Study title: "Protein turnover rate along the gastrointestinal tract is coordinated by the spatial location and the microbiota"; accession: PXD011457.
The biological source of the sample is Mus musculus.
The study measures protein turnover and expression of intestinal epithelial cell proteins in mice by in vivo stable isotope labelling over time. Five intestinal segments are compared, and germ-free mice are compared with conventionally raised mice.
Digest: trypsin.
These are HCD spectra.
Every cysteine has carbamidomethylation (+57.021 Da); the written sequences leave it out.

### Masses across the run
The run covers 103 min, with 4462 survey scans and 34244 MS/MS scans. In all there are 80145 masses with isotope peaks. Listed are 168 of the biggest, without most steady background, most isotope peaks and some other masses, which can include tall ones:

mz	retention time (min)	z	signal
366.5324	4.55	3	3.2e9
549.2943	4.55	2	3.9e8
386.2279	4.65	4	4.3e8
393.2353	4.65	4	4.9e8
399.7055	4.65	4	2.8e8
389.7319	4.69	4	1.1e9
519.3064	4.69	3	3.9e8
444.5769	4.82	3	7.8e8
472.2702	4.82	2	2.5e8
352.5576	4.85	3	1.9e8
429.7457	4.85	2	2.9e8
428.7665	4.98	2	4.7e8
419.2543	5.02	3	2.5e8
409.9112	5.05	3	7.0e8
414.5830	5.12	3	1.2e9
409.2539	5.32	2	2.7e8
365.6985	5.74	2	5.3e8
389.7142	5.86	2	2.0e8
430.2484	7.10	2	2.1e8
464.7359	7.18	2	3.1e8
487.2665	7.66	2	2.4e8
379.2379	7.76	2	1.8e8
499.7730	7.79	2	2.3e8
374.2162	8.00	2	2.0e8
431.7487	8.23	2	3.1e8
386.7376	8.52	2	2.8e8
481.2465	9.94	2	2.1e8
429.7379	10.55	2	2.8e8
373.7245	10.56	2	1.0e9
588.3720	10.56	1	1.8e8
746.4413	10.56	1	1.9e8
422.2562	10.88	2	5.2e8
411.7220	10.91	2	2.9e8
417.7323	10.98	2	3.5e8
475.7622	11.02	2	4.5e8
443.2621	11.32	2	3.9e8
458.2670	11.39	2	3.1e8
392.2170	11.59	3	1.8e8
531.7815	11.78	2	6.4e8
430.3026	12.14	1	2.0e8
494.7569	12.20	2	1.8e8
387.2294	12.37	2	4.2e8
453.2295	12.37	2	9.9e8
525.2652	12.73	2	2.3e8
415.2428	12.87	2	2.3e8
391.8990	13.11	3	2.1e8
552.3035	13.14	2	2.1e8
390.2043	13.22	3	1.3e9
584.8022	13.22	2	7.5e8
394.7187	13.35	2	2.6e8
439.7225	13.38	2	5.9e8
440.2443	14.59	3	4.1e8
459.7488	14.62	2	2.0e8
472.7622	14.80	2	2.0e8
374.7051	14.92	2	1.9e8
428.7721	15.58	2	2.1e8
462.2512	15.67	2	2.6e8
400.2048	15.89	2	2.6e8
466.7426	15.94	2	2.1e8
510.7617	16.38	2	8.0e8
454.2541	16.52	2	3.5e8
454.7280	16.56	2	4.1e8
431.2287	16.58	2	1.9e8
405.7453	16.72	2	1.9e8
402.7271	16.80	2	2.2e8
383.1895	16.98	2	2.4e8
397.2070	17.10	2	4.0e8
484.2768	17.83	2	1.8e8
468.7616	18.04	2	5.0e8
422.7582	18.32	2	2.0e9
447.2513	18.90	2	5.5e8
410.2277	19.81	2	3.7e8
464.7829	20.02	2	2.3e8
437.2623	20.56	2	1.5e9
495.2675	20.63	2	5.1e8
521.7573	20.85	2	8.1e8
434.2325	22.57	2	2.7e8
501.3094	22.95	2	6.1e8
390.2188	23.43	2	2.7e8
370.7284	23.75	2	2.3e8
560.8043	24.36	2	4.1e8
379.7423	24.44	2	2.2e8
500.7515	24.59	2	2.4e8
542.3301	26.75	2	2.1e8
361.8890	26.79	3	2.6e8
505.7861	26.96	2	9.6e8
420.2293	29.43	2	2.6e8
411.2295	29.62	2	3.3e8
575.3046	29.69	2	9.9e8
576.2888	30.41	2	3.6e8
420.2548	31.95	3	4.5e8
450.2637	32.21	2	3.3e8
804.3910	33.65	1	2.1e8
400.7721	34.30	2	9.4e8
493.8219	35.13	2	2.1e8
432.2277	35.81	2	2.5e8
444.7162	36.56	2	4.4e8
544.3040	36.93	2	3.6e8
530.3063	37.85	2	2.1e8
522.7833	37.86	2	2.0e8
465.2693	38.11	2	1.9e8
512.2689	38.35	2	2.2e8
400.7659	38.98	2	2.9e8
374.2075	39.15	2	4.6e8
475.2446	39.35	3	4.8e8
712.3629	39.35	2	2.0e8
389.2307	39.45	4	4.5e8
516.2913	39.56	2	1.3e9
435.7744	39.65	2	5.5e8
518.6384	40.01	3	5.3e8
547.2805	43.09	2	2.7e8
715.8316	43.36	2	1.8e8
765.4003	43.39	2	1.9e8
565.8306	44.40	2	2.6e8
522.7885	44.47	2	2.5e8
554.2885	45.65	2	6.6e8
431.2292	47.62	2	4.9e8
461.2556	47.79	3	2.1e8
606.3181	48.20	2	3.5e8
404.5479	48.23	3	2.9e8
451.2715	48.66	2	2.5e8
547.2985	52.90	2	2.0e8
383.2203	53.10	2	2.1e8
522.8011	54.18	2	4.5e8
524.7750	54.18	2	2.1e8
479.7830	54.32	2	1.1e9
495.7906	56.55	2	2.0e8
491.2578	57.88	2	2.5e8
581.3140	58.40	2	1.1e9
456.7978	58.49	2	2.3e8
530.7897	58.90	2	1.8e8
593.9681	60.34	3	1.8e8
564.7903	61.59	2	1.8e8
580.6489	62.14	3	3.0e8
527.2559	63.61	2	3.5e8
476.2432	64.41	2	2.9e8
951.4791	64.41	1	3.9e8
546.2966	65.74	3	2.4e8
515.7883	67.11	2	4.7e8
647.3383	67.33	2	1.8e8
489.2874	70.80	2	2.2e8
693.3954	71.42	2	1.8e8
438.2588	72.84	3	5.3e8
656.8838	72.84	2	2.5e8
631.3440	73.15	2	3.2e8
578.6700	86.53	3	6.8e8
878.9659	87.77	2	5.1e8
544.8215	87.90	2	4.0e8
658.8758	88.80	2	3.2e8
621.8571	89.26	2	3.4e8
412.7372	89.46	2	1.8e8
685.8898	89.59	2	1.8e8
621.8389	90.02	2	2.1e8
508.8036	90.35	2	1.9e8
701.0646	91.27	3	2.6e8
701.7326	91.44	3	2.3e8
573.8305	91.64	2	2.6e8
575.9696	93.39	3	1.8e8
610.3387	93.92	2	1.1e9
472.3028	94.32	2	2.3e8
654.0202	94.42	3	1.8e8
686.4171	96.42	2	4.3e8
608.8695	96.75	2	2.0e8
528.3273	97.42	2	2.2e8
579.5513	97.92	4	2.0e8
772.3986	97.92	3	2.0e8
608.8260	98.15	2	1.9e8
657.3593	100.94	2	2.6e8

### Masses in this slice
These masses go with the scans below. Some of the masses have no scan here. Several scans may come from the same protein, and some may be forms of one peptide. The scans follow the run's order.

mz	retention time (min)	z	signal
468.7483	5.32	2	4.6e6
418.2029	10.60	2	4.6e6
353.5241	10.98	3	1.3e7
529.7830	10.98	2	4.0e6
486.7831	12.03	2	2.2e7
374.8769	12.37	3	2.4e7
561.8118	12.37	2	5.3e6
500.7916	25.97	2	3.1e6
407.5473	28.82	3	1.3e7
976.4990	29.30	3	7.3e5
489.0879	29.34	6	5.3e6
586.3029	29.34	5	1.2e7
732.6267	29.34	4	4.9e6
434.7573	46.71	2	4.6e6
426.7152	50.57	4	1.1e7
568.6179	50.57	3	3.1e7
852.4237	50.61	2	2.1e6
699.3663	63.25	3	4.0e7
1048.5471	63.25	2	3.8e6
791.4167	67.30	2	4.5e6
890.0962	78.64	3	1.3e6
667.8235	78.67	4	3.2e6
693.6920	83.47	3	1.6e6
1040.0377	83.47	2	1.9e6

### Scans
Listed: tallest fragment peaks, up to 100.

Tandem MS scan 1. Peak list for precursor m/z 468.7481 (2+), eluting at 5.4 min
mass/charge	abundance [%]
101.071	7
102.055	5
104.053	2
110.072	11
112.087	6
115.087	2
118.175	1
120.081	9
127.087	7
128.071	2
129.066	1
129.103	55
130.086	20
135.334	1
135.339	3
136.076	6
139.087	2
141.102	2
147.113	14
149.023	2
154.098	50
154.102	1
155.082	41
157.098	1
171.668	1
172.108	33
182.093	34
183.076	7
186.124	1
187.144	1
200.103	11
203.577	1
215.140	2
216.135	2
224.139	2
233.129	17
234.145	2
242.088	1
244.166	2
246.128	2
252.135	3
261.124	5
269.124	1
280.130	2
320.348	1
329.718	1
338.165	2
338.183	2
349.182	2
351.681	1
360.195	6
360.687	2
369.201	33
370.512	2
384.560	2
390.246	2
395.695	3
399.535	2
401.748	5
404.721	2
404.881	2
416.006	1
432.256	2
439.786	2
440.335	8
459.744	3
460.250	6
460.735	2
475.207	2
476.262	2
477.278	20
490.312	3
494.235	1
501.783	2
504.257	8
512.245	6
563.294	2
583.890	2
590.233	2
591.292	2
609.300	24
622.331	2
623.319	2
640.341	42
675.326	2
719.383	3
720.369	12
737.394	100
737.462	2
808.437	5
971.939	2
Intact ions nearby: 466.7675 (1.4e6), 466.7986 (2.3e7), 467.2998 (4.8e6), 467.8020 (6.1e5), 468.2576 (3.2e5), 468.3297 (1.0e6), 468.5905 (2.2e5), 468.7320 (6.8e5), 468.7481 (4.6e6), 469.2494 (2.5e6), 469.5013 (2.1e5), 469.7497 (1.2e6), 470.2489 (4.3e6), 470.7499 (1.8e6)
Marked peaks:
* 147.11 = y1
* 234.15 = y2
* 390.25 = y3
* 477.28 = y4
* 640.34 = y5
* 737.39 = y6
* 369.20 = y6++
* 808.44 = y7
* 404.72 = y7++
* 200.10 = b2
* 395.70 = b7++
* 129.10 = y1-H2O
* 130.09 = y1-NH3
* 216.14 = y2-H2O
* 460.25 = y4-NH3
* 622.33 = y5-H2O
* 623.32 = y5-NH3
* 719.38 = y6-H2O
* 720.37 = y6-NH3
* 360.20 = y6-H2O++
* 360.69 = y6-NH3++
* 182.09 = b2-H2O
* 183.08 = b2-NH3
* 280.13 = b3-NH3
* 101.07 = a1
* 172.11 = a2
* 459.74 = precursor-H2O++
* 233.13 = PY-CO internal
* 261.12 = PY internal
* 494.24 = YSRS internal
* 504.26 = PYSR internal
* 591.29 = PYSRS internal
* 112.09 = imm(R-NH3)
* 136.08 = imm(Y)
Sequence: QAPYSRSK
Probability correct: 99%
Protein: Polypeptide N-acetylgalactosaminyltransferase 12 (Galnt12, Q8BGT9)

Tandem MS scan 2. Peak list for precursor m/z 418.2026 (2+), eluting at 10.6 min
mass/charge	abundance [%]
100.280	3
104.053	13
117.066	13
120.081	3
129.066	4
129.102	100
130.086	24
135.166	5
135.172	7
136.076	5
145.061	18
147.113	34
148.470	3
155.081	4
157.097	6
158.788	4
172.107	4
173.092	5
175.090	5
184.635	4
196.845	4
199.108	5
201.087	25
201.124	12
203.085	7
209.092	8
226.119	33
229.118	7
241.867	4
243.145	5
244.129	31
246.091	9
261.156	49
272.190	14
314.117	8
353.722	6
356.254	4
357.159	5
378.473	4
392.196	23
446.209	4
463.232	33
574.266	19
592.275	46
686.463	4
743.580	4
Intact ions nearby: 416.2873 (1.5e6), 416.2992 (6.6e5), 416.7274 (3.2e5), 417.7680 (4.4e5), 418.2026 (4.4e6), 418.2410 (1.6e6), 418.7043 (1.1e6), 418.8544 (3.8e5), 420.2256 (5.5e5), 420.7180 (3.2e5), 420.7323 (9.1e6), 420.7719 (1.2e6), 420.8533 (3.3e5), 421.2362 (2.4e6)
Marked peaks:
* 147.11 = y1
* 261.16 = y2
* 392.20 = y3
* 463.23 = y4
* 592.28 = y5
* 145.06 = b2
* 244.13 = b3
* 129.10 = y1-H2O
* 130.09 = y1-NH3
* 243.15 = y2-H2O
* 446.21 = y4-NH3
* 574.27 = y5-H2O
* 226.12 = b3-H2O
* 117.07 = a2
* 157.10 = GV internal
* 173.09 = EA-CO internal
* 175.09 = AM-CO internal
* 201.09 = EA internal
* 201.12 = VE-CO internal
* 203.09 = AM internal
* 229.12 = VE internal
* 246.09 = MN internal
* 104.05 = imm(M)
Sequence: SGVEAMNK
Probability correct: 99%
Protein: 2,4-dienoyl-CoA reductase [(3E)-enoyl-CoA-producing], mitochondrial (Decr1, Q9CQ62)

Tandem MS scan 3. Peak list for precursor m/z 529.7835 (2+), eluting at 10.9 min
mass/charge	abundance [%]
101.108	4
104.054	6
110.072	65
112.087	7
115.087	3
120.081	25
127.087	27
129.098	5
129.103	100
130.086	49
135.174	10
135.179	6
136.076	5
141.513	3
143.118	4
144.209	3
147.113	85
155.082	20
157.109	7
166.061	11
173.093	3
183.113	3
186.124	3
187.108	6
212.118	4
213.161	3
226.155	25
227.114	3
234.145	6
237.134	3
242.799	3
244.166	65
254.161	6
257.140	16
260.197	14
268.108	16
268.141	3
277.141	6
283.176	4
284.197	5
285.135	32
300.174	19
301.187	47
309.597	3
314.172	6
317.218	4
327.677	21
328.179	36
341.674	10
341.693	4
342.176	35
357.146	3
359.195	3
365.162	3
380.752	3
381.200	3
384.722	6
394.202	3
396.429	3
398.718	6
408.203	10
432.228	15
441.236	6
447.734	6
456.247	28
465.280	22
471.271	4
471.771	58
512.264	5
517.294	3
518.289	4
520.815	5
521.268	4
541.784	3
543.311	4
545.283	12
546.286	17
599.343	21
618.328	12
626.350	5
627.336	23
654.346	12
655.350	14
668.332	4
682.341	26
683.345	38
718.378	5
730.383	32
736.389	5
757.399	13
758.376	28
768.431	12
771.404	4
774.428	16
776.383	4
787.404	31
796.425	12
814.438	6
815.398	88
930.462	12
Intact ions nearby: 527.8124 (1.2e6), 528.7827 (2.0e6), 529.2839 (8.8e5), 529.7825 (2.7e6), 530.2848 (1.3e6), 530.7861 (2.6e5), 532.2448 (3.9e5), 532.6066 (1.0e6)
Marked peaks:
* 147.11 = y1
* 244.17 = y2
* 301.19 = y3
* 432.23 = y4
* 618.33 = y6
* 774.43 = y7
* 456.25 = y8++
* 285.14 = b2
* 441.24 = b3
* 627.34 = b5
* 314.17 = b5++
* 758.38 = b6
* 815.40 = b7
* 408.20 = b7++
* 129.10 = y1-H2O
* 130.09 = y1-NH3
* 226.16 = y2-H2O
* 283.18 = y3-H2O
* 757.40 = y7-NH3
* 447.73 = y8-NH3++
* 257.14 = a2
* 599.34 = a5
* 730.38 = a6
* 787.40 = a7
* 521.27 = precursor-NH3++
* 127.09 = GP-CO internal
* 155.08 = GP internal
* 187.11 = SV internal
* 381.20 = HRS internal
* 101.11 = imm(K)
* 104.05 = imm(M)
* 110.07 = imm(H)
* 112.09 = imm(R-NH3)
* 120.08 = imm(F)
Sequence: FHRSVMGPK
Probability correct: 99%
Protein: Vigilin (Hdlbp, Q8VDJ3)

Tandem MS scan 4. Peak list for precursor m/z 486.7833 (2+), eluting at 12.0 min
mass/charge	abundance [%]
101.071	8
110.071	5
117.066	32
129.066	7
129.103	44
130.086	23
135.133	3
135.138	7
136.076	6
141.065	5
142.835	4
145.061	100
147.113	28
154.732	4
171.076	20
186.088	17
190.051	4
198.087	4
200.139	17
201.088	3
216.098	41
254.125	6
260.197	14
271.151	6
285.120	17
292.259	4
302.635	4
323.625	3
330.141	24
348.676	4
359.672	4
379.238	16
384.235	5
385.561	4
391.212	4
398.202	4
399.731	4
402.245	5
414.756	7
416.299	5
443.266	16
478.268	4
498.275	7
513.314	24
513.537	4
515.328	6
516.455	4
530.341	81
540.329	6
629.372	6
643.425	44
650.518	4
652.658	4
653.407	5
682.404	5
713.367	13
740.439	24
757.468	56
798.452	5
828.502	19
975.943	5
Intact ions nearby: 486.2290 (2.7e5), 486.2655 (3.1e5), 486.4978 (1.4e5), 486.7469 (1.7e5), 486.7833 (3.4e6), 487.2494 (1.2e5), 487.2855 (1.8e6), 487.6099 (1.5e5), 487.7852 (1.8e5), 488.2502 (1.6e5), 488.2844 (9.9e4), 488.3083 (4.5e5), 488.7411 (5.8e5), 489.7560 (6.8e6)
Marked peaks:
* 147.11 = y1
* 260.20 = y2
* 416.30 = y3
* 530.34 = y4
* 643.43 = y5
* 757.47 = y6
* 379.24 = y6++
* 828.50 = y7
* 414.76 = y7++
* 443.27 = y8++
* 145.06 = b2
* 216.10 = b3
* 330.14 = b4
* 713.37 = b7
* 129.10 = y1-H2O
* 130.09 = y1-NH3
* 513.31 = y4-NH3
* 740.44 = y6-NH3
* 198.09 = b3-H2O
* 348.68 = b7-NH3++
* 117.07 = a2
* 478.27 = precursor-NH3++
* 101.07 = GA-CO internal
* 129.07 = GA internal
* 186.09 = AN internal
* 271.15 = NR internal
* 384.24 = INR internal
* 498.28 = NINR internal
Sequence: SGANINRIK
Probability correct: 99%
Protein: Vigilin (Hdlbp, Q8VDJ3)

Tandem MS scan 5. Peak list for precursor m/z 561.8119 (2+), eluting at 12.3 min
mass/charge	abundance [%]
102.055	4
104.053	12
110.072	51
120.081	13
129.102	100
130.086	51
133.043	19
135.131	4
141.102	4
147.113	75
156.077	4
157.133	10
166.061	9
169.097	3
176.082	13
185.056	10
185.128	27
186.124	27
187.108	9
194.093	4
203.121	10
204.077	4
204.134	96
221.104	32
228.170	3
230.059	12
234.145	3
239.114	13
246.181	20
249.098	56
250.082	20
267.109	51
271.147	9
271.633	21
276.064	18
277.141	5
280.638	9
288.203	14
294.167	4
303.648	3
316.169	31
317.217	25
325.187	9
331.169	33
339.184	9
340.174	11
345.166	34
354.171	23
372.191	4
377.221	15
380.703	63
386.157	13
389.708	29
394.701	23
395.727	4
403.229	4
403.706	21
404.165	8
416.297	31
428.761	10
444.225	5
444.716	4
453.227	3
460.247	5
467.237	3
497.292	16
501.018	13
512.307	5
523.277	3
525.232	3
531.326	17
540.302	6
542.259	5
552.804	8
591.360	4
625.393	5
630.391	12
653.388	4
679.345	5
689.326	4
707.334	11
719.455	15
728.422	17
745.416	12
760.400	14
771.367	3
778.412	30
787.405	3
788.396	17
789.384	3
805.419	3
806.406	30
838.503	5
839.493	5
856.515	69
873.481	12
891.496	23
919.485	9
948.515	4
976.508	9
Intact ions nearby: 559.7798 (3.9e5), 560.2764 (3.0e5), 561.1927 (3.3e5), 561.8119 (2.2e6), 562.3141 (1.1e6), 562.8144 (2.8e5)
Marked peaks:
* 147.11 = y1
* 204.13 = y2
* 317.22 = y3
* 719.46 = y6
* 856.52 = y7
* 428.76 = y7++
* 497.29 = y8++
* 267.11 = b2
* 404.17 = b3
* 280.64 = b4++
* 707.33 = b5
* 354.17 = b5++
* 806.41 = b6
* 403.71 = b6++
* 919.49 = b7
* 460.25 = b7++
* 976.51 = b8
* 129.10 = y1-H2O
* 130.09 = y1-NH3
* 186.12 = y2-H2O
* 187.11 = y2-NH3
* 839.49 = y7-NH3
* 249.10 = b2-H2O
* 386.16 = b3-H2O
* 542.26 = b4-H2O
* 271.63 = b4-H2O++
* 689.33 = b5-H2O
* 345.17 = b5-H2O++
* 788.40 = b6-H2O
* 789.38 = b6-NH3
* 394.70 = b6-H2O++
* 102.06 = a1
* 239.11 = a2
* 679.35 = a5
* 778.41 = a6
* 891.50 = a7
* 948.52 = a8
* 552.80 = precursor-H2O++
* 294.17 = HR internal
* 540.30 = HRFV internal
* 110.07 = imm(H)
* 120.08 = imm(F)
Sequence: EHHRFVIGK
Probability correct: 99%
Protein: Vigilin (Hdlbp, Q8VDJ3)

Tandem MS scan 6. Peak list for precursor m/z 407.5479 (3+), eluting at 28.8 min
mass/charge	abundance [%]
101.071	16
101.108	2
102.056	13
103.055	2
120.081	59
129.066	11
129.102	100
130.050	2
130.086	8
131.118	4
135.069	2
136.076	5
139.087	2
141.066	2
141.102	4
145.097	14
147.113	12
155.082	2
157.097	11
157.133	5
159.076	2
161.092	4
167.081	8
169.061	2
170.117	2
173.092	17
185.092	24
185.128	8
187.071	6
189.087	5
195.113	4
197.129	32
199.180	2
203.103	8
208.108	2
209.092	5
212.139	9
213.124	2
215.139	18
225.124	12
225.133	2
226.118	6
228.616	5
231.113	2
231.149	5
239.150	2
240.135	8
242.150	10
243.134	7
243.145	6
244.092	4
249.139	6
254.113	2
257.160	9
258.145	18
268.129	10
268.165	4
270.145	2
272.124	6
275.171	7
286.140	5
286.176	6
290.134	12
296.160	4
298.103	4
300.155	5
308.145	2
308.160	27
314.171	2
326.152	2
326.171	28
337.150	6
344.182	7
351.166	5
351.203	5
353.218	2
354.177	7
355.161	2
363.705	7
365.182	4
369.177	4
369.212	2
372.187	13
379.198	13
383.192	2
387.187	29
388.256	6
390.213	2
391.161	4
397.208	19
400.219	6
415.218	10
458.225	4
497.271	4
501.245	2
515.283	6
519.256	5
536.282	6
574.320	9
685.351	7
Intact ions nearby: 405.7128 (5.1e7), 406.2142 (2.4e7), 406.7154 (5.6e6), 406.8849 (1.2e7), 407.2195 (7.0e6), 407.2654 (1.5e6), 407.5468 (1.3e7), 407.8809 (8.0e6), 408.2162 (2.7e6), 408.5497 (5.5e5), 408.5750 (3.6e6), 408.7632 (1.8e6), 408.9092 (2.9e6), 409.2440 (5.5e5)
Marked peaks:
* 147.11 = y1
* 275.17 = y2
* 388.26 = y3
* 574.32 = y5
* 243.15 = b2
* 372.19 = b3
* 519.26 = b4
* 129.10 = y1-H2O
* 130.09 = y1-NH3
* 257.16 = y2-H2O
* 258.15 = y2-NH3
* 685.35 = y6-NH3
* 225.13 = b2-H2O
* 226.12 = b2-NH3
* 354.18 = b3-H2O
* 355.16 = b3-NH3
* 501.25 = b4-H2O
* 101.11 = a1
* 101.07 = imm(Q)
* 102.06 = imm(E)
* 120.08 = imm(F)
Sequence: KNEFQGELQK
Probability correct: 99%
Protein: Golgi membrane protein 1 (Golm1, Q91XA2)

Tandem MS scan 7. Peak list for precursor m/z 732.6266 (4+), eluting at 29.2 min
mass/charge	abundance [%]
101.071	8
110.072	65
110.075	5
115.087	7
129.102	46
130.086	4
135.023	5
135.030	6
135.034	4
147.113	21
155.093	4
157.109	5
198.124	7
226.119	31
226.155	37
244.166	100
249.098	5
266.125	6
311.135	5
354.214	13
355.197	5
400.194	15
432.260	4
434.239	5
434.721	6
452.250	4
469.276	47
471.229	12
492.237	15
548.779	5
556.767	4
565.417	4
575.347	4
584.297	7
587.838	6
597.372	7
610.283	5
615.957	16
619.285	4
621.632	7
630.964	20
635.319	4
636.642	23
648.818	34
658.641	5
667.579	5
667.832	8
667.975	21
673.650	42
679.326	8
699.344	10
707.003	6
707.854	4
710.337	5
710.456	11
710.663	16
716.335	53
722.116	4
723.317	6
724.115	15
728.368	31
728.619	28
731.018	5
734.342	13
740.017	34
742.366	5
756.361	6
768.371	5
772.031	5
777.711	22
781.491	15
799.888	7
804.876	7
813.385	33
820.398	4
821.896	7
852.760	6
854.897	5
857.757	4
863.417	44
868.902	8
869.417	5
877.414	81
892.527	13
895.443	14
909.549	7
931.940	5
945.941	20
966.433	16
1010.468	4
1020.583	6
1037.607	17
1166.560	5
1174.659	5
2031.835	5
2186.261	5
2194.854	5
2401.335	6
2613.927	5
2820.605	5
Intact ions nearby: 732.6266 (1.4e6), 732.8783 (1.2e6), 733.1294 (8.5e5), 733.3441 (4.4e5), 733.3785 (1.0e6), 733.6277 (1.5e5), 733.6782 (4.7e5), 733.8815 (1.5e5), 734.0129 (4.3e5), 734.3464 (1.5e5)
Marked peaks:
* 147.11 = y1
* 244.17 = y2
* 469.28 = y4
* 597.37 = y5
* 710.46 = y6
* 781.49 = y7
* 909.55 = y8
* 1037.61 = y9
* 1174.66 = y10
* 587.84 = y10++
* 400.19 = b3
* 471.23 = b4
* 434.72 = b8++
* 492.24 = b9++
* 548.78 = b10++
* 584.30 = b11++
* 648.82 = b12++
* 699.34 = b13++
* 756.36 = b14++
* 813.39 = b15++
* 877.41 = b16++
* 945.94 = b17++
* 630.96 = b17+++
* 673.65 = b18+++
* 716.34 = b19+++
* 740.02 = b20+++
* 777.71 = b21+++
* 852.76 = b23+++
* 895.44 = b24+++
* 129.10 = y1-H2O
* 130.09 = y1-NH3
* 226.16 = y2-H2O
* 354.21 = y3-H2O
* 355.20 = y3-NH3
* 452.25 = y4-NH3
* 892.53 = y8-NH3
* 1020.58 = y9-NH3
* 966.43 = b9-NH3
* 804.88 = b15-NH3++
* 868.90 = b16-NH3++
* 728.37 = precursor-NH3++++
* 198.12 = PQ-CO internal
* 226.12 = PQ internal
* 266.13 = QH internal
* 101.07 = imm(Q)
* 110.07 = imm(H)
* 728.62 = precursor-NH3++++ iso1
Sequence: RNEAPGSRDLAETNNQHQQALKPQPK
Probability correct: 99%
Protein: Golgi membrane protein 1 (Golm1, Q91XA2)

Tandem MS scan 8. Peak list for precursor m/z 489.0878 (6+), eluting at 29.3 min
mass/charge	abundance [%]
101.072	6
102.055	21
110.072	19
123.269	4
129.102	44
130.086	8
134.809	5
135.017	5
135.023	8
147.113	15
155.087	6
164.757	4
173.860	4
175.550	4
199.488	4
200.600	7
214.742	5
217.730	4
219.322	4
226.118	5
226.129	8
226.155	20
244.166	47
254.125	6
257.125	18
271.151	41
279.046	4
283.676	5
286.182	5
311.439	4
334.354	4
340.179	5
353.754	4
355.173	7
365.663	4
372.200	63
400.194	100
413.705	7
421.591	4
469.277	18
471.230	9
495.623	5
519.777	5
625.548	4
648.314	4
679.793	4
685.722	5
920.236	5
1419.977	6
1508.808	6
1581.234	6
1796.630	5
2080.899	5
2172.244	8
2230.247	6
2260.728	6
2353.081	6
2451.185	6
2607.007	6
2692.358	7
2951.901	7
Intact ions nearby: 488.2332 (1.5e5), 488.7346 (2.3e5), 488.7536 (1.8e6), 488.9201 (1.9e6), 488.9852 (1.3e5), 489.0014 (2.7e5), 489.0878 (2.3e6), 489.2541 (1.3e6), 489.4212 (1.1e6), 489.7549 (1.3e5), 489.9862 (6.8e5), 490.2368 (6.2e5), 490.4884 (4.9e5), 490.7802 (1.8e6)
Marked peaks:
* 147.11 = y1
* 244.17 = y2
* 469.28 = y4
* 271.15 = b2
* 400.19 = b3
* 200.60 = b3++
* 471.23 = b4
* 129.10 = y1-H2O
* 130.09 = y1-NH3
* 226.16 = y2-H2O
* 254.13 = b2-NH3
* 372.20 = a3
* 226.12 = PQ internal
* 257.13 = QQ internal
* 101.07 = imm(Q)
* 102.06 = imm(E)
* 110.07 = imm(H)
Sequence: RNEAPGSRDLAETNNQHQQALKPQPK picked at isotope +2
Probability correct: 60%
Protein: Golgi membrane protein 1 (Golm1, Q91XA2), if the peptide is right

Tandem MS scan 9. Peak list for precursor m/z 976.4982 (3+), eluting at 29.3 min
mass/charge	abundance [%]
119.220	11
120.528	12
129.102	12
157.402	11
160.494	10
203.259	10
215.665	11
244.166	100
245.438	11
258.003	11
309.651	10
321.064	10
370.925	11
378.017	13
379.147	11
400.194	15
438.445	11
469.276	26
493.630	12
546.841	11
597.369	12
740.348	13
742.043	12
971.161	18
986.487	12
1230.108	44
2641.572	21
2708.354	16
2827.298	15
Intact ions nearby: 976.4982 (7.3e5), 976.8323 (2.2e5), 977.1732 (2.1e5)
Same neutral mass as scan 7, at another charge and at about the same time. Shared peaks include scan 7's b3, y2, y4 and y5.
Marked peaks:
* 244.17 = y2
* 469.28 = y4
* 597.37 = y5
* 400.19 = b3
* 1230.11 = b22++
* 129.10 = y1-H2O
Sequence: RNEAPGSRDLAETNNQHQQALKPQPK
Probability correct: 60%
Protein: Golgi membrane protein 1 (Golm1, Q91XA2), if the peptide is right

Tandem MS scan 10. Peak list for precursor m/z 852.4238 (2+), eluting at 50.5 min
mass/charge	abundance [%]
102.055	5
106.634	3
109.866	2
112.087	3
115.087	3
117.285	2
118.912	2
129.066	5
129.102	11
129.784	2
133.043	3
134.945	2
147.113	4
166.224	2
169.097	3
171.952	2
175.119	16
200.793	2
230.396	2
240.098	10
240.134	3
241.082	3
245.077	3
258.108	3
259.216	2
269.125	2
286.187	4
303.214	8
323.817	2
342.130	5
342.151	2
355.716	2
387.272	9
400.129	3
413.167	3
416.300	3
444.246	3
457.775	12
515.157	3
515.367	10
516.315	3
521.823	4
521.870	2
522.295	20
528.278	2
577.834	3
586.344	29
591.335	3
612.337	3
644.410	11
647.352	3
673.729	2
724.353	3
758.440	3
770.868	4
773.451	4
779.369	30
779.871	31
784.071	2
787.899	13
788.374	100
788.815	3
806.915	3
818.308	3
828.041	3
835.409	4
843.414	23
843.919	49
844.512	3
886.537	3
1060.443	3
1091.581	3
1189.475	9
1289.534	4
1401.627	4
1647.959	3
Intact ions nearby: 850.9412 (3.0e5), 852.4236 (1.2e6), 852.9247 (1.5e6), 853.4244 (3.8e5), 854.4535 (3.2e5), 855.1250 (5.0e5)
Marked peaks:
* 147.11 = y1
* 303.21 = y2
* 416.30 = y3
* 515.37 = y4
* 644.41 = y5
* 773.45 = y6
* 886.54 = y7
* 521.82 = y8++
* 586.34 = y9++
* 787.90 = y12++
* 258.11 = b2
* 818.31 = b6
* 1060.44 = b8
* 1189.48 = b9
* 1401.63 = b11
* 779.37 = b12++
* 129.10 = y1-H2O
* 286.19 = y2-NH3
* 577.83 = y9-NH3++
* 240.10 = b2-H2O
* 241.08 = b2-NH3
* 400.13 = b3-H2O
* 515.16 = b4-H2O
* 102.06 = a1
* 843.41 = precursor-H2O++
* 245.08 = DE internal
* 528.28 = ERIE internal
* 112.09 = imm(R-NH3)
* 133.04 = imm(C(cam))
* 779.87 = b12++ iso1
Sequence: EQCDERIEEVIRK
Probability correct: 99%
Protein: Golgi membrane protein 1 (Golm1, Q91XA2)

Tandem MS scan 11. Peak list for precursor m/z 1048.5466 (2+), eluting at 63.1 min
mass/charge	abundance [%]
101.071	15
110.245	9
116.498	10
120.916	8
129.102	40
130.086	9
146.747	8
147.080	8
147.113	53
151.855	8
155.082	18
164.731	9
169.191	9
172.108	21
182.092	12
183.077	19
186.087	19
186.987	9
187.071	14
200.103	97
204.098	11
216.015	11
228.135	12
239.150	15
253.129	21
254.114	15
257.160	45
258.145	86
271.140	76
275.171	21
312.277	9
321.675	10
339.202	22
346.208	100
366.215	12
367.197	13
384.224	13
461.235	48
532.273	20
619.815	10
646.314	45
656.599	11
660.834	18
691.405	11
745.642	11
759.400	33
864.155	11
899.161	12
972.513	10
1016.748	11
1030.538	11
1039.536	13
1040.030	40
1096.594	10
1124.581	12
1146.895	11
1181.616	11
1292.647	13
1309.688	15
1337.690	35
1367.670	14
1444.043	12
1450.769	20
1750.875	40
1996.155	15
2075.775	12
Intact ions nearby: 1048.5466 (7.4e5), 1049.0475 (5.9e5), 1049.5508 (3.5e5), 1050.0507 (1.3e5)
Marked peaks:
* 147.11 = y1
* 275.17 = y2
* 346.21 = y3
* 461.24 = y4
* 532.27 = y5
* 646.31 = y6
* 759.40 = y7
* 972.51 = y9
* 200.10 = b2
* 271.14 = b3
* 384.22 = b4
* 1124.58 = b11
* 619.82 = b12++
* 1337.69 = b13
* 1450.77 = b14
* 1750.88 = b17
* 129.10 = y1-H2O
* 130.09 = y1-NH3
* 257.16 = y2-H2O
* 258.15 = y2-NH3
* 1181.62 = y11-H2O
* 182.09 = b2-H2O
* 183.08 = b2-NH3
* 253.13 = b3-H2O
* 254.11 = b3-NH3
* 366.22 = b4-H2O
* 367.20 = b4-NH3
* 660.83 = b13-NH3++
* 101.07 = a1
* 172.11 = a2
* 1309.69 = a13
* 1039.54 = precursor-H2O++
* 1040.03 = precursor-NH3++
* 186.09 = NA internal
* 187.07 = AD internal
* 228.14 = NI internal
Sequence: QAALAGNDRNINVLNADAQK
Probability correct: 99%
Protein: Golgi membrane protein 1 (Golm1, Q91XA2)

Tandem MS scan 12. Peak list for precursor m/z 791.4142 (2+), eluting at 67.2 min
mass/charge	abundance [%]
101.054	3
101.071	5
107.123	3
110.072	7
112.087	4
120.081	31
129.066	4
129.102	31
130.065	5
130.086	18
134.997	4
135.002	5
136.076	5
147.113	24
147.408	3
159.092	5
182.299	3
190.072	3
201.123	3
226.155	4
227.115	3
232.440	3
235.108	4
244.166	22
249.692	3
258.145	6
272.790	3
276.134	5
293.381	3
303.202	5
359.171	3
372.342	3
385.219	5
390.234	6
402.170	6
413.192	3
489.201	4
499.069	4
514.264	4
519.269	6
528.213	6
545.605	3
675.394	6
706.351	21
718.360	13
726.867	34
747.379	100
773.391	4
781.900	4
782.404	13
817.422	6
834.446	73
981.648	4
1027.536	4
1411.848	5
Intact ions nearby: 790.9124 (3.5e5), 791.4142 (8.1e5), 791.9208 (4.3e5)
Marked peaks:
* 147.11 = y1
* 834.45 = y7
* 129.07 = b2
* 276.13 = b3
* 519.27 = b5
* 747.38 = b7
* 129.10 = y1-H2O
* 130.09 = y1-NH3
* 258.15 = y2-H2O
* 817.42 = y7-NH3
* 101.07 = a2
* 781.90 = precursor-H2O++
* 782.40 = precursor-NH3++
* 235.11 = FS internal
* 385.22 = RLD internal
* 112.09 = imm(R-NH3)
* 120.08 = imm(F)
Sequence: GAFSRLDPTGRFEK picked at isotope +1
Probability correct: 80%
Protein: 2,4-dienoyl-CoA reductase [(3E)-enoyl-CoA-producing], mitochondrial (Decr1, Q9CQ62), if the peptide is right

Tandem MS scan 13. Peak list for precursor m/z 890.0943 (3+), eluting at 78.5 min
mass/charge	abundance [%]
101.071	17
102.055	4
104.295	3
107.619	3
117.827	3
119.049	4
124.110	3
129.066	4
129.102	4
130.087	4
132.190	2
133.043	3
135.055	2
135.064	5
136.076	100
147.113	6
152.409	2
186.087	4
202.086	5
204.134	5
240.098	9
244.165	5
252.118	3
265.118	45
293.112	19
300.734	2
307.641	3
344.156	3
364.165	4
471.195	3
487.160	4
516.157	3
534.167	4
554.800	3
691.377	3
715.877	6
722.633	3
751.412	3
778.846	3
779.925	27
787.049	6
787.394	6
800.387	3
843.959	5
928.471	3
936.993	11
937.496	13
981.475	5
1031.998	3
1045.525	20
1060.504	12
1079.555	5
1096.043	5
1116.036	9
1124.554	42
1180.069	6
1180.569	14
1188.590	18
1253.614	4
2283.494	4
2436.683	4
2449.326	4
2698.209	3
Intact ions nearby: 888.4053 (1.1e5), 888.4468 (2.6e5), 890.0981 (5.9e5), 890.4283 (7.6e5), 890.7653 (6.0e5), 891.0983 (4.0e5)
Marked peaks:
* 147.11 = y1
* 204.13 = y2
* 364.17 = y3
* 751.41 = y13++
* 779.93 = y14++
* 843.96 = y15++
* 936.99 = y16++
* 1045.53 = y18++
* 1096.04 = y19++
* 1124.55 = y20++
* 1188.59 = y21++
* 293.11 = b2
* 129.10 = y1-H2O
* 130.09 = y1-NH3
* 1116.04 = y20-NH3++
* 1180.07 = y21-NH3++
* 265.12 = a2
* 186.09 = QG internal
* 344.16 = QGTG internal
* 101.07 = imm(Q)
* 102.06 = imm(E)
* 133.04 = imm(C(cam))
* 136.08 = imm(Y)
* 937.50 = y16++ iso1
* 1180.57 = y21-NH3++ iso1
Sequence: YEQGTGCWQGPNRSTTVRLLCGK
Probability correct: 99%
Protein: Glucosidase 2 subunit beta (Prkcsh, O08795)

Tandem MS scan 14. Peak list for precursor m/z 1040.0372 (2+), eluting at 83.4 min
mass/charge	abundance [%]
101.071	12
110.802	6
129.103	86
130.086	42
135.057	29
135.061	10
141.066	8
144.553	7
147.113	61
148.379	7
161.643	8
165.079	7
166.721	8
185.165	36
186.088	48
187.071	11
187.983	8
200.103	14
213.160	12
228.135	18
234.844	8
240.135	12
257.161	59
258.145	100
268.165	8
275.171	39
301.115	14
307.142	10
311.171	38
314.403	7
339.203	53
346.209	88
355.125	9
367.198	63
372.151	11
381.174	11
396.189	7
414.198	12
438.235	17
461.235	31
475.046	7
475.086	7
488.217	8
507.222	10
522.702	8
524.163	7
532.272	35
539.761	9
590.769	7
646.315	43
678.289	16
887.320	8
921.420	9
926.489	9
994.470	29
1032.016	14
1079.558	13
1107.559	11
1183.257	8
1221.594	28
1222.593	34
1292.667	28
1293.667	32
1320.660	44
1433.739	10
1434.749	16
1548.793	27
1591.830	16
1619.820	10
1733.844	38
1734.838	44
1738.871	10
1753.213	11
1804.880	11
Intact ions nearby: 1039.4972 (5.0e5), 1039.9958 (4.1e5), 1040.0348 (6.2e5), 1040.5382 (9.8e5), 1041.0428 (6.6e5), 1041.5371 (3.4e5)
Relative to scan 11, this peptide measures about 17.02 Da lighter. The peaks in common include that scan's y1, y2, y3, y4, y5 and y6. Moved by the same mass: scan 11's b4 to 367.20, b11 to 1107.56, b13 to 1320.66, b14 to 1433.74, b17 to 1733.84.
Marked peaks:
* 147.11 = y1
* 275.17 = y2
* 346.21 = y3
* 461.24 = y4
* 532.27 = y5
* 646.32 = y6
* 367.20 = b4
* 438.24 = b5
* 994.47 = b10
* 1107.56 = b11
* 1221.59 = b12
* 1320.66 = b13
* 1433.74 = b14
* 1733.84 = b17
* 1804.88 = b18
* 129.10 = y1-H2O
* 130.09 = y1-NH3
* 257.16 = y2-H2O
* 258.15 = y2-NH3
* 339.20 = a4
* 1079.56 = a11
* 1292.67 = a13
* 185.17 = VL-CO internal
* 186.09 = NA internal
* 187.07 = AD internal
* 200.10 = AQ internal
* 213.16 = VL internal
* 228.14 = NI internal
* 301.12 = NAD internal
* 372.15 = NADA internal
* 414.20 = LNAD internal
* 101.07 = imm(Q)
* 1222.59 = b12 iso1
* 1293.67 = a13 iso1
* 1434.75 = b14 iso1
* 1734.84 = b17 iso1
Sequence: (pyro)-QAALAGNDRNINVLNADAQK
Probability correct: 99%
Protein: Golgi membrane protein 1 (Golm1, Q91XA2)

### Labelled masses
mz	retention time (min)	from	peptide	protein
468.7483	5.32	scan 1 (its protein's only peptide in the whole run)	QAPYSRSK	Galnt12 (rests on one peptide)
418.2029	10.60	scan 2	SGVEAMNK	Decr1
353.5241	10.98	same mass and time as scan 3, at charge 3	FHRSVMGPK	Hdlbp
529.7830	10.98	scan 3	FHRSVMGPK	Hdlbp
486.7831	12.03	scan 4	SGANINRIK	Hdlbp
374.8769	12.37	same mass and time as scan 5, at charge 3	EHHRFVIGK	Hdlbp
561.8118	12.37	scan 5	EHHRFVIGK	Hdlbp
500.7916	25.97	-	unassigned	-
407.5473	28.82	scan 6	KNEFQGELQK	Golm1
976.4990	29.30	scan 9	RNEAPGSRDLAETNNQHQQALKPQPK (uncertain)	Golm1, if the peptide is right
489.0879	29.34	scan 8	RNEAPGSRDLAETNNQHQQALKPQPK picked at isotope +2 (uncertain)	Golm1, if the peptide is right
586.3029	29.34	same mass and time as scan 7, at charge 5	RNEAPGSRDLAETNNQHQQALKPQPK	Golm1
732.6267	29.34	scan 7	RNEAPGSRDLAETNNQHQQALKPQPK	Golm1
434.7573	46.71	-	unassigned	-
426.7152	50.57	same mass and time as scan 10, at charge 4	EQCDERIEEVIRK	Golm1
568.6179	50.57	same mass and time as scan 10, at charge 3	EQCDERIEEVIRK	Golm1
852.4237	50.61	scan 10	EQCDERIEEVIRK	Golm1
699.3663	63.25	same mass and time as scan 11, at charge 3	QAALAGNDRNINVLNADAQK	Golm1
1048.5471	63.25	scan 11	QAALAGNDRNINVLNADAQK	Golm1
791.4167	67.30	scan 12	GAFSRLDPTGRFEK picked at isotope +1 (uncertain)	Decr1, if the peptide is right
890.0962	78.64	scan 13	YEQGTGCWQGPNRSTTVRLLCGK	Prkcsh
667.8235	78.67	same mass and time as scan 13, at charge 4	YEQGTGCWQGPNRSTTVRLLCGK	Prkcsh
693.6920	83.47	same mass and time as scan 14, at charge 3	(pyro)-QAALAGNDRNINVLNADAQK	Golm1
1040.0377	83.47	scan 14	(pyro)-QAALAGNDRNINVLNADAQK	Golm1

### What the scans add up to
- Scans 3, 4 and 5: 3 peptides of Vigilin (Hdlbp, Q8VDJ3). These scans cover residues 160-168, 454-462 and 884-892 of its 1268 residues.
- Scans 6, 7, 10, 11 and 14: 4 peptides of Golgi membrane protein 1 (Golm1, Q91XA2). These scans cover residues 67-76, 168-206 and 346-365 of its 393 residues. Scans 8 and 9 may belong here too.